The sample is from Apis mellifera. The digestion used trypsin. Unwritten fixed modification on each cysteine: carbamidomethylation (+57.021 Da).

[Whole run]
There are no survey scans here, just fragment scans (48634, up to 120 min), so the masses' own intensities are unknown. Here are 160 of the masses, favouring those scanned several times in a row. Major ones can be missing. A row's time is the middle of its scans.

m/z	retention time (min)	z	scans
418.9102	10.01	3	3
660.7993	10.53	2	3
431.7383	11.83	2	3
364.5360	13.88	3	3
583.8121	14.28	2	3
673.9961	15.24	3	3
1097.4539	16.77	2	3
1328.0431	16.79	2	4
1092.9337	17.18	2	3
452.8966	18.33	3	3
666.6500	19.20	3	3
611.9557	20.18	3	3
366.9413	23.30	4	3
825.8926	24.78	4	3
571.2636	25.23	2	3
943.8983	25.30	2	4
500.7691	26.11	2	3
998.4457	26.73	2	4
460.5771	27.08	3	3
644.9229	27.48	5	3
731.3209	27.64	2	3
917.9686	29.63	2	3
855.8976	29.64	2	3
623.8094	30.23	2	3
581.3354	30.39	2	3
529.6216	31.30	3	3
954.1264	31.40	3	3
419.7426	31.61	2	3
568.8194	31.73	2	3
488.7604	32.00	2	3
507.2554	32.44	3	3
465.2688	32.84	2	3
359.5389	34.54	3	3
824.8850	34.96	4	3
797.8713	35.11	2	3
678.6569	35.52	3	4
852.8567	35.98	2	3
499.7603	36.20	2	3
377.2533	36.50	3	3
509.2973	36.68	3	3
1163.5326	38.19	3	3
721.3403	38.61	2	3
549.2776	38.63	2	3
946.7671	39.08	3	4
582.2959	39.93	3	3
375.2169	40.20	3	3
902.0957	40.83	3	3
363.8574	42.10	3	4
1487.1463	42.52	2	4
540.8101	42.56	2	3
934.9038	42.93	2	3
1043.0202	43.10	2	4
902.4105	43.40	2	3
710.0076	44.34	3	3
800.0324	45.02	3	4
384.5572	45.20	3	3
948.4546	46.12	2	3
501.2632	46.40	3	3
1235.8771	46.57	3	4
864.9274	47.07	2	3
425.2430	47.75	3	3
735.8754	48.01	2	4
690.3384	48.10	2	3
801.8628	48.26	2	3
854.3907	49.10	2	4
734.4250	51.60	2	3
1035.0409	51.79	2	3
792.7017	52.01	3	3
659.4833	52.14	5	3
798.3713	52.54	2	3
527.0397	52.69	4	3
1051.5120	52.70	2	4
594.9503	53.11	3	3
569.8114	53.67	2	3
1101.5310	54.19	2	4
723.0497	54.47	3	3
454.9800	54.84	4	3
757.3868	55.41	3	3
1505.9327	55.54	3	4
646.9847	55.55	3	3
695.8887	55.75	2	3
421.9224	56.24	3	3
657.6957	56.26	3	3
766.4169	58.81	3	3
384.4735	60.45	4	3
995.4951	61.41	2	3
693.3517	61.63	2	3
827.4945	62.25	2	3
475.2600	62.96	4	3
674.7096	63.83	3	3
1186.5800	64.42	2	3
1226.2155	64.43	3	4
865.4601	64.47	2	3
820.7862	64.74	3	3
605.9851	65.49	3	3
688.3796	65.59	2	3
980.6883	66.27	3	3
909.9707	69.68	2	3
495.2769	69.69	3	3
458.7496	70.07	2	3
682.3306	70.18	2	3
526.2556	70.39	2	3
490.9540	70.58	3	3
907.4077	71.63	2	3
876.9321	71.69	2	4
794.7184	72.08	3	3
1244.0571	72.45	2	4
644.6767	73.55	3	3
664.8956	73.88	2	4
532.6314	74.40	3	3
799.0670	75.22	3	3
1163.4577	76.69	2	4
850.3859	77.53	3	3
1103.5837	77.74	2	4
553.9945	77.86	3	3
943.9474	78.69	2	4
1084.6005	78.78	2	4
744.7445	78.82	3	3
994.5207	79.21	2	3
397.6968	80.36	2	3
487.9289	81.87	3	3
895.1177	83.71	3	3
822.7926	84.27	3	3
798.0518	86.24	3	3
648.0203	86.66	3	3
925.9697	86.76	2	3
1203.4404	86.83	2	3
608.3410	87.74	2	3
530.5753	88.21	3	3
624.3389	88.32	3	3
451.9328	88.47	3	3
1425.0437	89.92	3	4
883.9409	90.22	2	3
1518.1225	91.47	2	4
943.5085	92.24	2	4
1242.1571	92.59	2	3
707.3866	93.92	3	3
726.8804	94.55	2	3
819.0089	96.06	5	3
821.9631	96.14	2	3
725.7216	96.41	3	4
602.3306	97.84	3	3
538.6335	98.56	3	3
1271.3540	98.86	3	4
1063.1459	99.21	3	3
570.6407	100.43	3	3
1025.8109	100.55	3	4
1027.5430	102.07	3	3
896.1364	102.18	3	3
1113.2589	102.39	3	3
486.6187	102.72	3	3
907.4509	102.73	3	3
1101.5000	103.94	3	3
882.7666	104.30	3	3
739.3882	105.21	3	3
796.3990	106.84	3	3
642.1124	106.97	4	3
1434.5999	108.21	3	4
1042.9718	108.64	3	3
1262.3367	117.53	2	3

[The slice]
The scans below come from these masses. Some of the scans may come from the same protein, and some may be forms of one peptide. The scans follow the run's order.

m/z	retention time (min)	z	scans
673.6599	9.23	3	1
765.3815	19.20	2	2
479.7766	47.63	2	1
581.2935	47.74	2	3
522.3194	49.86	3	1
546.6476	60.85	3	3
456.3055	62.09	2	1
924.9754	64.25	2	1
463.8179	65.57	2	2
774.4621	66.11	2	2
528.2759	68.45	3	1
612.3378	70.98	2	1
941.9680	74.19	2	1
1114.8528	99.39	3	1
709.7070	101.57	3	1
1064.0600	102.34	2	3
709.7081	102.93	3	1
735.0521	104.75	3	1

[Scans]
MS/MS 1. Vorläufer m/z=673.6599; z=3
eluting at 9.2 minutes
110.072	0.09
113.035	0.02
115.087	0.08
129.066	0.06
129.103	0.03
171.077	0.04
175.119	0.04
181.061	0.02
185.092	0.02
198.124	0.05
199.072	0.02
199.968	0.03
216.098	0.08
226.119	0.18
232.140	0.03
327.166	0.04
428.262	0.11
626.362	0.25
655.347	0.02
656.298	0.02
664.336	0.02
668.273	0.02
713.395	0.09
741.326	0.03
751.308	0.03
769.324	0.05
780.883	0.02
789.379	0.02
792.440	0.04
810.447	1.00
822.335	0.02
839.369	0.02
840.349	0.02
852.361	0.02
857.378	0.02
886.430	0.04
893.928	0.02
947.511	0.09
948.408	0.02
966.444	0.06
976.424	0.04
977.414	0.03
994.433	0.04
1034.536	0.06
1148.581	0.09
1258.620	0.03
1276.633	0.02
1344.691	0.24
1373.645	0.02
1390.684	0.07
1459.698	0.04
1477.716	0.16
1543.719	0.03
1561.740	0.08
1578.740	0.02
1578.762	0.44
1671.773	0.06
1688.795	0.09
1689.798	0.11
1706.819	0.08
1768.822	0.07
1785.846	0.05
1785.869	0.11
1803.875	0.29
Candidate sequences: {"TNPQTSNQNSHPSPTPVGR": "almost certain"}
Protein: Uncharacterized protein LOC102654257 (102654257, A0A7M7H5S4)
Peak annotations:
110.072 → imm(H)
175.119 → y1
185.092 → internal PS
198.124 → internal PQ-CO
199.072 → b2-NH3
216.098 → b2
226.119 → internal PQ
232.140 → y2
327.166 → internal PQT
428.262 → y4
626.362 → y6
656.298 → internal PQTSNQ
713.395 → y7
780.883 → y15-H2O(2+)
792.440 → y8-H2O
810.447 → y8
893.928 → y17-NH3(2+)
947.511 → y9
1034.536 → y10
1148.581 → y11
1258.620 → y12-H2O
1276.633 → y12
1373.645 → y13-NH3
1390.684 → y13
1459.698 → y14-H2O
1477.716 → y14
1561.740 → y15-NH3
1578.762 → y15
1689.798 → y16-NH3
1706.819 → y16
1785.869 → y17-H2O
1803.875 → y17

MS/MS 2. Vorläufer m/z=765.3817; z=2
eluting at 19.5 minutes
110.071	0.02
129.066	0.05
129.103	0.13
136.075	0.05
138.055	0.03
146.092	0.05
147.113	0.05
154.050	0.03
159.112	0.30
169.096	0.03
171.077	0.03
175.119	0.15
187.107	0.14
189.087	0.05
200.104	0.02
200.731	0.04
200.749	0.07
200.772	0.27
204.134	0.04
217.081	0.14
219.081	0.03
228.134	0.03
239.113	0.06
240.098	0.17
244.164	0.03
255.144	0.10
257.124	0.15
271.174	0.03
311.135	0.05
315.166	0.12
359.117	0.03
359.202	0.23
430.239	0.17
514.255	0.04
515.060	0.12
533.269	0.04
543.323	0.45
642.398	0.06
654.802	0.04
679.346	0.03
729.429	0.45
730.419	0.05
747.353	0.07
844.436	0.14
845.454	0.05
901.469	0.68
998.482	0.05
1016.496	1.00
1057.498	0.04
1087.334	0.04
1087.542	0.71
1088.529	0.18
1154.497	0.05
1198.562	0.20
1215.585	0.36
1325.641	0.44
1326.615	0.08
Candidate sequences: {"SVQQAN(deam)GDSVLASPR": "almost certain"}
Protein: Adenylosuccinate synthetase (409299, A0A7M7R600)
Peak annotations:
159.112 → a2
169.096 → b2-H2O
175.119 → y1
187.107 → b2
200.104 → internal QA
228.134 → internal VQ
255.144 → y2-NH3
257.124 → internal QQ
315.166 → b3
359.117 → internal AN(deam)GD
359.202 → y3
430.239 → y4
514.255 → b5
543.323 → y5
642.398 → y6
729.429 → y7
844.436 → y8
901.469 → y9
998.482 → y10-H2O
1016.496 → y10
1087.542 → y11
1198.562 → y12-NH3
1215.585 → y12
1325.641 → y13-H2O
1326.615 → y13-NH3

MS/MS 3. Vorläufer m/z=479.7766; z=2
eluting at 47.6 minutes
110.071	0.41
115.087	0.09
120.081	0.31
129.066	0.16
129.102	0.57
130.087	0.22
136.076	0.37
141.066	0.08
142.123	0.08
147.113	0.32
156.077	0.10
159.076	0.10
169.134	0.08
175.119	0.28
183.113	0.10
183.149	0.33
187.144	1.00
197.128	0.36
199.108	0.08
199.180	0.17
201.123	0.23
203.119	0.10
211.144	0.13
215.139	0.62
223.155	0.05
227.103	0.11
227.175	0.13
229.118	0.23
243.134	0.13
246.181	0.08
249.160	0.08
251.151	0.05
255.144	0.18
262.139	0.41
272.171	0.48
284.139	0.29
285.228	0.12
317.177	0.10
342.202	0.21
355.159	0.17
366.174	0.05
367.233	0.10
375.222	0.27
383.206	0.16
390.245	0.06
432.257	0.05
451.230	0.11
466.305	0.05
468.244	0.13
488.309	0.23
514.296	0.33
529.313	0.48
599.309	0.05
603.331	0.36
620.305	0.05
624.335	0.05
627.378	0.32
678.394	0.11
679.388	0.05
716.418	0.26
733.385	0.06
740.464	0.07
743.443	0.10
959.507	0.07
Candidate sequences: {"EILDIIDK": "almost certain"}
Protein: Probable ATP-dependent RNA helicase DDX23 (LOC551823, A0A7M7GWZ9)
Peak annotations:
129.102 → y1-H2O
130.087 → y1-NH3
147.113 → y1
215.139 → a2
243.134 → b2
262.139 → y2
342.202 → internal ILD
375.222 → y3
488.309 → y4
603.331 → y5
716.418 → y6

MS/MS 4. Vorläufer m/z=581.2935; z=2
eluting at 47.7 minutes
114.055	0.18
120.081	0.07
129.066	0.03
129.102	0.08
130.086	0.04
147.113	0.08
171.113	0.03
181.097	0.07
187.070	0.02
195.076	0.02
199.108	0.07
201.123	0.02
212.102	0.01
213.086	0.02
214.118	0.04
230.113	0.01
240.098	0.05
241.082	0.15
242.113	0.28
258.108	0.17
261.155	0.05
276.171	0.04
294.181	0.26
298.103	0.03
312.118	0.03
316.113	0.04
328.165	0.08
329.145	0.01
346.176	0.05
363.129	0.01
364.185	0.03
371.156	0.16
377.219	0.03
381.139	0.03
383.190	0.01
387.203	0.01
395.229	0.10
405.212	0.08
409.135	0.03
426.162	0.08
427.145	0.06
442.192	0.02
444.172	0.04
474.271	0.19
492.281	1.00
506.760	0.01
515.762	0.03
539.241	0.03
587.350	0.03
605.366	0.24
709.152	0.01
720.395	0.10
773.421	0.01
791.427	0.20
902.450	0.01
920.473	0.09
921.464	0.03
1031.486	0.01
Candidate sequences: {"(ac)-AQEADIPTFK": "almost certain"}
Protein: GTP-binding nuclear protein (410280, A0A7M7GYN2)
Peak annotations:
114.055 → b1
120.081 → imm(F)
129.102 → y1-H2O
130.086 → y1-NH3
147.113 → y1
171.113 → internal PT-CO
181.097 → internal PT-H2O
187.070 → internal AD
199.108 → internal PT
214.118 → a2
230.113 → internal QE-CO
240.098 → internal QE-H2O
242.113 → b2
258.108 → internal QE
276.171 → y2-H2O
294.181 → y2
298.103 → internal EAD-H2O
316.113 → internal EAD
328.165 → internal PTF-H2O
329.145 → internal QEA
346.176 → internal PTF
371.156 → b3
377.219 → y3-H2O
395.229 → y3
442.192 → b4
444.172 → internal QEAD
474.271 → y4-H2O
492.281 → y4
515.762 → y9-H2O(2+)
587.350 → y5-H2O
605.366 → y5
720.395 → y6
773.421 → y7-H2O
791.427 → y7
920.473 → y8

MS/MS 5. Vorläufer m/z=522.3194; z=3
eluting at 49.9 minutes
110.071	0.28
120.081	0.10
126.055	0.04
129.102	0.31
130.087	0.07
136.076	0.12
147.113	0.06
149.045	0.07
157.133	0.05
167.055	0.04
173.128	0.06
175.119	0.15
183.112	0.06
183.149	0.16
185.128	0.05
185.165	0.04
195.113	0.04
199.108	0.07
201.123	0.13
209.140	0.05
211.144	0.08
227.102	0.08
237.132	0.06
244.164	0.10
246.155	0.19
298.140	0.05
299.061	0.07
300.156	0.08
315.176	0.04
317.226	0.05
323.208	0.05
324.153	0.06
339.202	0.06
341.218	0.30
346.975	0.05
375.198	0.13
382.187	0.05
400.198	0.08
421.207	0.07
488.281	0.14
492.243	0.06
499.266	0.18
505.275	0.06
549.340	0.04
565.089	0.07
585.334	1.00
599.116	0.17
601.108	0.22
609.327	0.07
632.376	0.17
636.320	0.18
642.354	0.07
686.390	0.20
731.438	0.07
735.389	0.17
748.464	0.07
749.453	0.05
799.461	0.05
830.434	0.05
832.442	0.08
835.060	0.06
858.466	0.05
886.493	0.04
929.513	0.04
Candidate sequences: {"QVKPILSLTPIEAR": "almost certain"}
Protein: NADH dehydrogenase [ubiquinone] 1 alpha subcomplex subunit 6 (551042, A0A7M7R7S1)
Peak annotations:
175.119 → y1
246.155 → y2
339.202 → b3-NH3
375.198 → y3
488.281 → y4
549.340 → b5-NH3
585.334 → y5
748.464 → b7-H2O
749.453 → b7-NH3
799.461 → y7
886.493 → y8
Looks chimeric with: HVYVHVPPPEAPEYKPPK (4+), giving y1 147.113, b2 237.132, y2 244.164, y3 341.218, b3 400.198, b4 499.266, y5 632.376, b5 636.320, b6 735.389, b7 832.442, y7 858.466, y8 929.513

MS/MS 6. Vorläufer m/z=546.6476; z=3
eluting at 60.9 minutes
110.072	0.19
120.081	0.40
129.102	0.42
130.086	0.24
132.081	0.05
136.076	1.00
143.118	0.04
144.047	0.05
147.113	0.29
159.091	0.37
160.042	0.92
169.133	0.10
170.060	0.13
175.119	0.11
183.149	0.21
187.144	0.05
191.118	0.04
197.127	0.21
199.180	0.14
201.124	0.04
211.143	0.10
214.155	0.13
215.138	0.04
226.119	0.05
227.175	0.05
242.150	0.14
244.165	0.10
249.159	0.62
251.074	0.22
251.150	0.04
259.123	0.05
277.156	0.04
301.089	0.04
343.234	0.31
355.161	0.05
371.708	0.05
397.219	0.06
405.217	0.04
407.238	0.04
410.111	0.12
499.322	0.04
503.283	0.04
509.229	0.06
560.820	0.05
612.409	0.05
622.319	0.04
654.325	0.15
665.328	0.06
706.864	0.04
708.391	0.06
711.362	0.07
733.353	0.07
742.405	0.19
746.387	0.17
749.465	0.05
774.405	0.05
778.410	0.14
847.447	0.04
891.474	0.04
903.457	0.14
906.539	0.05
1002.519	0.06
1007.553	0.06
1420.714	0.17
Candidate sequences: {"YIQLIEEHLGVPVK": "almost certain"}
Protein: Adenylosuccinate synthetase (409299, A0A7M7R600)
Peak annotations:
110.072 → imm(H)
129.102 → y1-H2O
130.086 → y1-NH3
136.076 → imm(Y)
147.113 → y1
249.159 → a2
277.156 → b2
343.234 → y3
405.217 → b3
407.238 → internal HLGV
499.322 → y5
560.820 → y10(2+)
612.409 → y6
742.405 → b6-H2O
749.465 → y7
1007.553 → y9

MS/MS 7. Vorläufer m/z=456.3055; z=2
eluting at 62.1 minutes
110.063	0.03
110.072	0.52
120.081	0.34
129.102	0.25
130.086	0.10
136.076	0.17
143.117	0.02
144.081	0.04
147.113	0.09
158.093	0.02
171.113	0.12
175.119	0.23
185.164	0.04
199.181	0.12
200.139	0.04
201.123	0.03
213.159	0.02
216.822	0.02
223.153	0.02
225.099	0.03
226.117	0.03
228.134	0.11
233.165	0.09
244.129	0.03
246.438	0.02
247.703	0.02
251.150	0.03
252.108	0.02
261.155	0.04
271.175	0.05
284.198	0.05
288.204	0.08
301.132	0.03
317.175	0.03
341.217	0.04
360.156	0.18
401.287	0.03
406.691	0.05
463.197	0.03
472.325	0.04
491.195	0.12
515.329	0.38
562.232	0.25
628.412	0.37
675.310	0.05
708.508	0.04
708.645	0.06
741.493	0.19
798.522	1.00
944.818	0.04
Candidate sequences: {"IGLINILR": "almost certain"}
Protein: Probable cytochrome P450 6a14 (413083, A0A7M7GUN3)
Peak annotations:
143.117 → a2
158.093 → y1-NH3
171.113 → b2
175.119 → y1
200.139 → internal IN-CO
228.134 → internal IN
271.175 → y2-NH3
284.198 → b3
288.204 → y2
341.217 → internal LIN
401.287 → y3
515.329 → y4
628.412 → y5
741.493 → y6
798.522 → y7

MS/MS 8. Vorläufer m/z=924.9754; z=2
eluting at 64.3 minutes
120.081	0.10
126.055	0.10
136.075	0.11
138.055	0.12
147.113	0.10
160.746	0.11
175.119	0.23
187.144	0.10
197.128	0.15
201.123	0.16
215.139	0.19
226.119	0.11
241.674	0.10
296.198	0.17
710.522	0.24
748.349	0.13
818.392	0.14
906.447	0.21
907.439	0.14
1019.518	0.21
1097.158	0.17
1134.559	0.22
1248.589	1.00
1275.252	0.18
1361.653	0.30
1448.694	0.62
Candidate sequences: {"ITVSSINDINNFNLER": "highly likely"}
Protein: Insulin-like growth factor 2 mRNA-binding protein 1 isoform X1 (LOC410398, A0A7M7SRB1)
Peak annotations:
120.081 → imm(F)
175.119 → y1
187.144 → a2
197.128 → b2-H2O
201.123 → internal TV
215.139 → b2
296.198 → b3-H2O
906.447 → y7
1019.518 → y8
1134.559 → y9
1248.589 → y10
1448.694 → y12

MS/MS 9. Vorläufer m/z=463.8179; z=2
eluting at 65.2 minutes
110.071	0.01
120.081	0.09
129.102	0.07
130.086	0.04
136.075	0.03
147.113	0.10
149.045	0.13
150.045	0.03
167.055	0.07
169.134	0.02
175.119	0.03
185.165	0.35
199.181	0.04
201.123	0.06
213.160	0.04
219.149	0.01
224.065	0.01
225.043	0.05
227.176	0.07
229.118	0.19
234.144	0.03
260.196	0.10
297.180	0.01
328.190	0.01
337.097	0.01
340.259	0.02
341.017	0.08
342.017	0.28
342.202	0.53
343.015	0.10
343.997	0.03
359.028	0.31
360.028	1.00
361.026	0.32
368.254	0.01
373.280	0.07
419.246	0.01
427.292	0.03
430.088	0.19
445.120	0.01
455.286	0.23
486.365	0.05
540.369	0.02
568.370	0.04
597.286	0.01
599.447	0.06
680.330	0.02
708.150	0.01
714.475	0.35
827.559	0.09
Candidate sequences: {"VIDLLLIK": "almost certain"}
Protein: NADH dehydrogenase [ubiquinone] 1 alpha subcomplex subunit 6 (551042, A0A7M7R7S1)
Peak annotations:
129.102 → y1-H2O
130.086 → y1-NH3
147.113 → y1
185.165 → a2
213.160 → b2
260.196 → y2
328.190 → b3
340.259 → internal LLL
342.202 → internal IDL
373.280 → y3
455.286 → internal IDLL
486.365 → y4
599.447 → y5
714.475 → y6
827.559 → y7

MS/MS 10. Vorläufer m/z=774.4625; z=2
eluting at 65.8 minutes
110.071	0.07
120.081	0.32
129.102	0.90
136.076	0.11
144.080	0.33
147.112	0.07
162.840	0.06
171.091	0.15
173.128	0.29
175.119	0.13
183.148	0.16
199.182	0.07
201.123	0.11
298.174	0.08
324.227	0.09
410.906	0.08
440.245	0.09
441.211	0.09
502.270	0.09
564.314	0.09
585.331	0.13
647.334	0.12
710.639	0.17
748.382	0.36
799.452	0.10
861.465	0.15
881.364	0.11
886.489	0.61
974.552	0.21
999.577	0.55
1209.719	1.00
Relative to scan 5, this peptide measures about 17.03 Da lighter. The peaks in common include that scan's y1, y5, y7 and y8.
Candidate sequences: {"(pyro)-QVKPILSLTPIEAR": "highly likely"}
Protein: NADH dehydrogenase [ubiquinone] 1 alpha subcomplex subunit 6 (551042, A0A7M7R7S1)
Peak annotations:
175.119 → y1
324.227 → internal PIL
585.331 → y5
799.452 → y7
886.489 → y8
999.577 → y9
1209.719 → y11

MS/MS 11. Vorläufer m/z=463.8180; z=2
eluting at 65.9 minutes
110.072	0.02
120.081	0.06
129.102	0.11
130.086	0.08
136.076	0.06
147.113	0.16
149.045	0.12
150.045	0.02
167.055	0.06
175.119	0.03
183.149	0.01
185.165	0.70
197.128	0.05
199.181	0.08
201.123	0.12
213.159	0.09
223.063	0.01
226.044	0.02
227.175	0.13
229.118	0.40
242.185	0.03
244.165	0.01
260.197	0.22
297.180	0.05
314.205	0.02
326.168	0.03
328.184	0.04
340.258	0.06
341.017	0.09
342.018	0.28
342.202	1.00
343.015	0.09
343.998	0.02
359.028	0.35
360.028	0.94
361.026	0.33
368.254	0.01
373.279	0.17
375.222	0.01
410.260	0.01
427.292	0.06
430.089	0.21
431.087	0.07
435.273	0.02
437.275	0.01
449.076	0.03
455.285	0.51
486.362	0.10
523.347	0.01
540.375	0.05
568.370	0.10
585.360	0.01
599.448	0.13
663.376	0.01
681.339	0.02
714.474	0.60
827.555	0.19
Same precursor as scan 9. Shared peaks include scan 9's b3, y1, y2, y3, y4, y5, y6 and y7.
Candidate sequences: {"VIDLLLIK": "almost certain"}
Protein: NADH dehydrogenase [ubiquinone] 1 alpha subcomplex subunit 6 (551042, A0A7M7R7S1)
Peak annotations:
129.102 → y1-H2O
130.086 → y1-NH3
147.113 → y1
185.165 → a2
213.159 → b2
242.185 → y2-H2O
260.197 → y2
328.184 → b3
340.258 → internal LLL
342.202 → internal IDL
373.279 → y3
455.285 → internal IDLL
486.362 → y4
599.448 → y5
714.474 → y6
827.555 → y7

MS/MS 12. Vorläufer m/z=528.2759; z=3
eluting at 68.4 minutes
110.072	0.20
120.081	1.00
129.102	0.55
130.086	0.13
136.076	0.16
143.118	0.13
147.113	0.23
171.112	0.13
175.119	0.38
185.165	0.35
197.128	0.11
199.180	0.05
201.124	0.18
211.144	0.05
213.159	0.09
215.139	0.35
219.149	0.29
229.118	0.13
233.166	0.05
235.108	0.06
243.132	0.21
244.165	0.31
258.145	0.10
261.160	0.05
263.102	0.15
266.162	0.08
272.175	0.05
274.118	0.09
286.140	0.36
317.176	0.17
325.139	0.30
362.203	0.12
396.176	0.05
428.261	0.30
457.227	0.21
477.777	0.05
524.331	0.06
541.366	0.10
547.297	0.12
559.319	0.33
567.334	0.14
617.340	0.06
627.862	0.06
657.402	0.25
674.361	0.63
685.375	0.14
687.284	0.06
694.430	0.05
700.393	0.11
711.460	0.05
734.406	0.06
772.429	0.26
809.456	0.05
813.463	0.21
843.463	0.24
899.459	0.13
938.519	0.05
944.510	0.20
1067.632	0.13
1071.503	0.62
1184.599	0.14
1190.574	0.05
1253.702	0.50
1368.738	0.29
Candidate sequences: {"IGDLLGDFDKFSQK": "almost certain"}
Protein: Adenylosuccinate synthetase (409299, A0A7M7R600)
Peak annotations:
120.081 → imm(F)
129.102 → y1-H2O
130.086 → y1-NH3
143.118 → a2
147.113 → y1
171.112 → b2
258.145 → a3
286.140 → b3
362.203 → y3
899.459 → y7
1071.503 → y9
1184.599 → y10
Looks chimeric with: VFFDMTADTKPVGR (3+), giving y1 175.119, y4 428.261, y6 657.402, y7 772.429, y8 843.463, y9 944.510

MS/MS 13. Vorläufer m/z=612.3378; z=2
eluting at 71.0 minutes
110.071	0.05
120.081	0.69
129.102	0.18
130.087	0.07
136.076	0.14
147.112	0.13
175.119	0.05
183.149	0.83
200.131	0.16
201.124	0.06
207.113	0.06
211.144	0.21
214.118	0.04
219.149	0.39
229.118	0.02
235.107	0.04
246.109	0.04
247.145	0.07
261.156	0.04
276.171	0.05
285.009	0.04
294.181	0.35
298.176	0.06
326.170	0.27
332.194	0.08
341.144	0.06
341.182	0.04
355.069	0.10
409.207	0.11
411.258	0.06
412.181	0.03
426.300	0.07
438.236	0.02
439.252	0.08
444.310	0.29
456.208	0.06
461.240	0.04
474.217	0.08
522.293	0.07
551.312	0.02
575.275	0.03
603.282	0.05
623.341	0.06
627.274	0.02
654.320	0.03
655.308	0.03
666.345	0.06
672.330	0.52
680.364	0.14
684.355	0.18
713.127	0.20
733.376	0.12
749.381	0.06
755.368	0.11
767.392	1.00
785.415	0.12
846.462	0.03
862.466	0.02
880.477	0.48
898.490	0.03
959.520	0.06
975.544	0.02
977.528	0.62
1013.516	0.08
Candidate sequences: {"VFPLSGTLDFK": "almost certain"}
Protein: Novel acetylcholine receptor chaperone (551755, A0A7M7R869)
Peak annotations:
120.081 → imm(F)
129.102 → y1-H2O
130.087 → y1-NH3
147.112 → y1
183.149 → internal PL-CO
201.124 → internal LS
211.144 → internal PL
219.149 → a2
229.118 → internal LD
246.109 → internal SGT
247.145 → b2
276.171 → y2-H2O
294.181 → y2
298.176 → internal PLS
409.207 → y3
522.293 → y4
623.341 → y5
680.364 → y6
749.381 → y7-H2O
767.392 → y7
862.466 → y8-H2O
880.477 → y8
959.520 → y9-H2O
977.528 → y9

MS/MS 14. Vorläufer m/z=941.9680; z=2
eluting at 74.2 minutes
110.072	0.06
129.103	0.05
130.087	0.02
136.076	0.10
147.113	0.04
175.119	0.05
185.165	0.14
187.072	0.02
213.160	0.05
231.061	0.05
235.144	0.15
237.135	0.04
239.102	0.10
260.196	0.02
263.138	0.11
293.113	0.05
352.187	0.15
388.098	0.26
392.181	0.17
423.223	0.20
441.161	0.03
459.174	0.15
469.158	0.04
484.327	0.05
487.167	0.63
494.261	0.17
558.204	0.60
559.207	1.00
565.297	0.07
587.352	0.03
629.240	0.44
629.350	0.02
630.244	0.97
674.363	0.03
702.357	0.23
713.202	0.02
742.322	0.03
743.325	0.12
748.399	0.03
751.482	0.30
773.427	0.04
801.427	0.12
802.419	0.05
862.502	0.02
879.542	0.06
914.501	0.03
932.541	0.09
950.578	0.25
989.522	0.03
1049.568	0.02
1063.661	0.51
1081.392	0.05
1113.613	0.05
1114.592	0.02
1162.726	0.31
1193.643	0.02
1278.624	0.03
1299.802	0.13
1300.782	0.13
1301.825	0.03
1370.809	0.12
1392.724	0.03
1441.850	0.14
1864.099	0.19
Candidate sequences: {"IVGEEYYQQWNNVLK": "about even"}
Protein: Uncharacterized protein LOC551144 isoform X1 (551144, A0A7M7R9L3), if the peptide is right
Peak annotations:
129.103 → y1-H2O
130.087 → y1-NH3
136.076 → imm(Y)
147.113 → y1
185.165 → a2
213.160 → b2
260.196 → y2
587.352 → y5
773.427 → y6

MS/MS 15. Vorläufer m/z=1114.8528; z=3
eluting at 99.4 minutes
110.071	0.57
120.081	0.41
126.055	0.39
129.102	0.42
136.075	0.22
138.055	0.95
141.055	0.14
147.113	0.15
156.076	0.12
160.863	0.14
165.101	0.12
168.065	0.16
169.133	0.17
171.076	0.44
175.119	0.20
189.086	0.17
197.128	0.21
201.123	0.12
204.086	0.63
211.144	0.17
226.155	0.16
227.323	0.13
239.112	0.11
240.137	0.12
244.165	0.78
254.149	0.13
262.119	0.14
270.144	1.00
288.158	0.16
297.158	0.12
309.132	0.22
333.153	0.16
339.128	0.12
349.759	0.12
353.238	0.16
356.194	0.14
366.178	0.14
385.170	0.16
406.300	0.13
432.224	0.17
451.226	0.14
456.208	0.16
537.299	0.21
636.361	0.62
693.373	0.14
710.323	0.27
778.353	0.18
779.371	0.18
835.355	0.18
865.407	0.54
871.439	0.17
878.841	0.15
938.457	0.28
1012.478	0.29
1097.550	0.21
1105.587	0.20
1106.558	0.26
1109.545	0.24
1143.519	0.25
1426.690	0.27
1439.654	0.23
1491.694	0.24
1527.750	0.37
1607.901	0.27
Candidate sequences: unidentified
Part of the spectrum fits: STVANFQCTDIDDPLHTGLIMFSSGTTGMPK (3+), giving y1 147.113, b2 189.086, y2 244.165, y4 432.224, y9 865.407, y10 1012.478, y11 1143.519, y15 1527.750

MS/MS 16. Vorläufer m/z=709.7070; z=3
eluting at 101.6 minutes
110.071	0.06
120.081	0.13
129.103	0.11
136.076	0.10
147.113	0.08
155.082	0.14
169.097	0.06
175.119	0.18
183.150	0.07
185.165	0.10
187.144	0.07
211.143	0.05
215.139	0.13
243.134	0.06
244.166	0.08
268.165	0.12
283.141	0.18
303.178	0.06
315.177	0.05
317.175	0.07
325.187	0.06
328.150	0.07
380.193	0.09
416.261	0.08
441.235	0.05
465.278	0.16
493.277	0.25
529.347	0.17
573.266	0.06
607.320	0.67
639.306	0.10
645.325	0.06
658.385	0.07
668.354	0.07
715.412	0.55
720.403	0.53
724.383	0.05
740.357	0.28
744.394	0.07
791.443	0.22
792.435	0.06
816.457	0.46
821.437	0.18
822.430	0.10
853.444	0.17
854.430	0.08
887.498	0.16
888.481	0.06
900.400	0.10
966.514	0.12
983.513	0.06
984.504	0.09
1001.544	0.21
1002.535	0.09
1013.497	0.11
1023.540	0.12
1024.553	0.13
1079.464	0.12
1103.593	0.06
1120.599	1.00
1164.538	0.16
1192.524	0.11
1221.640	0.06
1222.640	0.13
Candidate sequences: {"VGDGPFPTELLNATGELLQR": "almost certain"}
Protein: Adenylosuccinate synthetase (409299, A0A7M7R600)
Peak annotations:
120.081 → imm(F)
129.103 → a2
175.119 → y1
303.178 → y2
328.150 → internal PTE
416.261 → y3
441.235 → internal PTEL
529.347 → y4
573.266 → b6
658.385 → y5
715.412 → y6
720.403 → y13-H2O(2+)
816.457 → y7
887.498 → y8
900.400 → b9
983.513 → y9-H2O
984.504 → y9-NH3
1001.544 → y9
1013.497 → b10

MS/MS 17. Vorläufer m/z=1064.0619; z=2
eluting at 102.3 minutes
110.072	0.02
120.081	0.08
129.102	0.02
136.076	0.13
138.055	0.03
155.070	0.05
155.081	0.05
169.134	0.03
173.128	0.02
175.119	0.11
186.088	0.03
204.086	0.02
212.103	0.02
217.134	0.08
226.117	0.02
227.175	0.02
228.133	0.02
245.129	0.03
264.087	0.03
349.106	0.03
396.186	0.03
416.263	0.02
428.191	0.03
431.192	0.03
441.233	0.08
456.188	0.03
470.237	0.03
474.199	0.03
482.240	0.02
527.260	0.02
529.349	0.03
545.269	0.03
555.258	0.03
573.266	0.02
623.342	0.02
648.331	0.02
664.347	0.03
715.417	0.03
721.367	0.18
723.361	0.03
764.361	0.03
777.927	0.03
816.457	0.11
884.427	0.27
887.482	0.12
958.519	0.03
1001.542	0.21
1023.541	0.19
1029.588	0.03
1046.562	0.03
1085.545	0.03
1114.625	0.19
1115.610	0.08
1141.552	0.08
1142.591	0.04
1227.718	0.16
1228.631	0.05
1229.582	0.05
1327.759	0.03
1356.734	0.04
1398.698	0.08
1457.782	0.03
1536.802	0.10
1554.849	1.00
Same neutral mass as scan 16, in a different charge state. The peaks in common include that scan's b6, y1, y3, y4, y6, y7, y8 and y9.
Candidate sequences: {"VGDGPFPTELLNATGELLQR": "almost certain"}
Protein: Adenylosuccinate synthetase (409299, A0A7M7R600)
Peak annotations:
120.081 → imm(F)
129.102 → a2
155.081 → internal GP
175.119 → y1
186.088 → internal NA
217.134 → internal PF-CO
227.175 → internal LL
228.133 → internal LN
245.129 → internal PF
416.263 → y3
441.233 → internal PTEL
529.349 → y4
545.269 → a6
555.258 → b6-H2O
573.266 → b6
715.417 → y6
777.927 → y14(2+)
816.457 → y7
887.482 → y8
1001.542 → y9
1114.625 → y10
1227.718 → y11
1356.734 → y12
1457.782 → y13
1554.849 → y14

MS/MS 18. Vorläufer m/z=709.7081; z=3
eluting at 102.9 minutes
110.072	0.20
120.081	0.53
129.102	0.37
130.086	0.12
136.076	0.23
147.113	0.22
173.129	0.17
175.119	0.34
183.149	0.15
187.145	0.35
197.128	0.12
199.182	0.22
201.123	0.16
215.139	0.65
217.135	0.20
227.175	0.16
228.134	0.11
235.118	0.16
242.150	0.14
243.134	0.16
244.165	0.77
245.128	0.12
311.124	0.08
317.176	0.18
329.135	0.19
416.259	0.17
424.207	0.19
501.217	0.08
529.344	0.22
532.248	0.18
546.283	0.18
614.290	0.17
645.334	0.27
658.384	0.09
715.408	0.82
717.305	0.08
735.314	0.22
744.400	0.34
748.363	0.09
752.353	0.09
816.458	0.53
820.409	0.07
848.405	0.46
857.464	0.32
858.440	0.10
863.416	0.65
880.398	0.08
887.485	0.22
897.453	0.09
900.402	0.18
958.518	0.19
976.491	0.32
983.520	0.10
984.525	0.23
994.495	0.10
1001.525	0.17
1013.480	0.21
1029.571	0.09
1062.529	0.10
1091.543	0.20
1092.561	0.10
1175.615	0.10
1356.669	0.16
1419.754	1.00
The same precursor as scan 16. Shared peaks include scan 16's y1, y3, y4, y5, y6, y7, y8 and y9.
Candidate sequences: {"VGDGPFPTELLNATGELLQR": "almost certain"}
Protein: Adenylosuccinate synthetase (409299, A0A7M7R600)
Peak annotations:
120.081 → imm(F)
129.102 → a2
175.119 → y1
416.259 → y3
529.344 → y4
658.384 → y5
715.408 → y6
816.458 → y7
887.485 → y8
900.402 → b9
983.520 → y9-H2O
984.525 → y9-NH3
1001.525 → y9
1013.480 → b10

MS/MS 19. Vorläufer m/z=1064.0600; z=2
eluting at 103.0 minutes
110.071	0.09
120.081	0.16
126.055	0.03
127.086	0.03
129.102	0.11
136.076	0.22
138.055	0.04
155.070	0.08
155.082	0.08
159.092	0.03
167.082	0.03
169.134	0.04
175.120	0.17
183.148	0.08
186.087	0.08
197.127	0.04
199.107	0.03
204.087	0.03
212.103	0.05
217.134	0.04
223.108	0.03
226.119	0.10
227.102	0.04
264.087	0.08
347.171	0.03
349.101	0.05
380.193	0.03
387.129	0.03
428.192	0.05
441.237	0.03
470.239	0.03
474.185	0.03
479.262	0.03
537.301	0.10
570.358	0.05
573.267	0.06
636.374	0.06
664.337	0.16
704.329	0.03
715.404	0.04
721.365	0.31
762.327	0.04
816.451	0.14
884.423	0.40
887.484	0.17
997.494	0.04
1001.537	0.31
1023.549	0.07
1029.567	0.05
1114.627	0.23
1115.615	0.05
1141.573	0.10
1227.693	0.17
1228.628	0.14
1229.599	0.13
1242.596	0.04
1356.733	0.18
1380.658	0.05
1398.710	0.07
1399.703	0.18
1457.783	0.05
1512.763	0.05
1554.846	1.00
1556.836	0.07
The same neutral mass as scan 18, in a different charge state and at about the same time. The peaks in common include scan 18's y1, y6, y7, y8 and y9.
Candidate sequences: {"VGDGPFPTELLNATGELLQR": "almost certain"}
Protein: Adenylosuccinate synthetase (409299, A0A7M7R600)
Peak annotations:
120.081 → imm(F)
127.086 → internal GP-CO
129.102 → a2
155.082 → internal GP
175.120 → y1
186.087 → internal NA
199.107 → internal PT
573.267 → b6
715.404 → y6
816.451 → y7
887.484 → y8
1001.537 → y9
1114.627 → y10
1227.693 → y11
1356.733 → y12
1457.783 → y13
1554.846 → y14

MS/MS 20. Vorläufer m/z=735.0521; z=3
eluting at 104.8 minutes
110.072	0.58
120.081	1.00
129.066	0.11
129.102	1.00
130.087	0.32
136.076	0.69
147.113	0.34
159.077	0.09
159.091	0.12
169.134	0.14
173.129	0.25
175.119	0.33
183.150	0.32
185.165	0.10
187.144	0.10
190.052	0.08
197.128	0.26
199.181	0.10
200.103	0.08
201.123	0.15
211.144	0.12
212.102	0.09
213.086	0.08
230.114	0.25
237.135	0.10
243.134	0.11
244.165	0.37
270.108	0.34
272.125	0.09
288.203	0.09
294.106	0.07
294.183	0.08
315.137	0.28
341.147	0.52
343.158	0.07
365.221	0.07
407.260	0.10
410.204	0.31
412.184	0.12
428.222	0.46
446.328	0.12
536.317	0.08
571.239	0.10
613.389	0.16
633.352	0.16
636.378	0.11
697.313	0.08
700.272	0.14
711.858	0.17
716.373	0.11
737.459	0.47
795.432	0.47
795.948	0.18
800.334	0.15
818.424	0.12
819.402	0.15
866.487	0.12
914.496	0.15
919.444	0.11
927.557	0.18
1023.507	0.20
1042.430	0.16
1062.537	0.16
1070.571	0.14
Candidate sequences: unknown

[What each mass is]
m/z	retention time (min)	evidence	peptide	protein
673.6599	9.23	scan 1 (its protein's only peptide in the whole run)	TNPQTSNQNSHPSPTPVGR	Uncharacterized protein LOC102654257 (A0A7M7H5S4) (rests on one peptide)
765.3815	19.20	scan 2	SVQQAN(deam)GDSVLASPR	Adenylosuccinate synthetase (A0A7M7R600)
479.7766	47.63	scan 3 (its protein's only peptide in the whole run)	EILDIIDK	Probable ATP-dependent RNA helicase DDX23 (A0A7M7GWZ9) (rests on one peptide)
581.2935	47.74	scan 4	(ac)-AQEADIPTFK	GTP-binding nuclear protein (A0A7M7GYN2)
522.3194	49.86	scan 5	QVKPILSLTPIEAR	NADH dehydrogenase [ubiquinone] 1 alpha subcomplex subunit 6 (A0A7M7R7S1)
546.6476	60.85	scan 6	YIQLIEEHLGVPVK	Adenylosuccinate synthetase (A0A7M7R600)
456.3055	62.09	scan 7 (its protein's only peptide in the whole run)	IGLINILR	Probable cytochrome P450 6a14 (A0A7M7GUN3) (rests on one peptide)
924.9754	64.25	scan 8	ITVSSINDINNFNLER	Insulin-like growth factor 2 mRNA-binding protein 1 isoform X1 (A0A7M7SRB1)
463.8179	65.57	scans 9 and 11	VIDLLLIK	NADH dehydrogenase [ubiquinone] 1 alpha subcomplex subunit 6 (A0A7M7R7S1)
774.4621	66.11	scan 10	(pyro)-QVKPILSLTPIEAR	NADH dehydrogenase [ubiquinone] 1 alpha subcomplex subunit 6 (A0A7M7R7S1)
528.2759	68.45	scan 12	IGDLLGDFDKFSQK	Adenylosuccinate synthetase (A0A7M7R600)
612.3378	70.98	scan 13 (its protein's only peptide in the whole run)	VFPLSGTLDFK	Novel acetylcholine receptor chaperone (A0A7M7R869) (rests on one peptide)
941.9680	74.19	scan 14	IVGEEYYQQWNNVLK (only a guess)	Uncharacterized protein LOC551144 isoform X1 (A0A7M7R9L3), if the peptide is right
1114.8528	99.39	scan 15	not assigned	-
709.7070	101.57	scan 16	VGDGPFPTELLNATGELLQR	Adenylosuccinate synthetase (A0A7M7R600)
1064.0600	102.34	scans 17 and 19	VGDGPFPTELLNATGELLQR	Adenylosuccinate synthetase (A0A7M7R600)
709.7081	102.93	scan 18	VGDGPFPTELLNATGELLQR	Adenylosuccinate synthetase (A0A7M7R600)
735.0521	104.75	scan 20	not assigned	-

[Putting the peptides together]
- Scans 2, 6, 12, 16, 17, 18 and 19: 4 peptides of Adenylosuccinate synthetase (409299, A0A7M7R600). These scans cover residues 4-18, 176-189, 298-317 and 422-435 of its 449 residues.
- Scans 5, 9, 10 and 11: 2 peptides of NADH dehydrogenase [ubiquinone] 1 alpha subcomplex subunit 6 (551042, A0A7M7R7S1). These scans cover residues 11-24 and 73-80 of its 122 residues.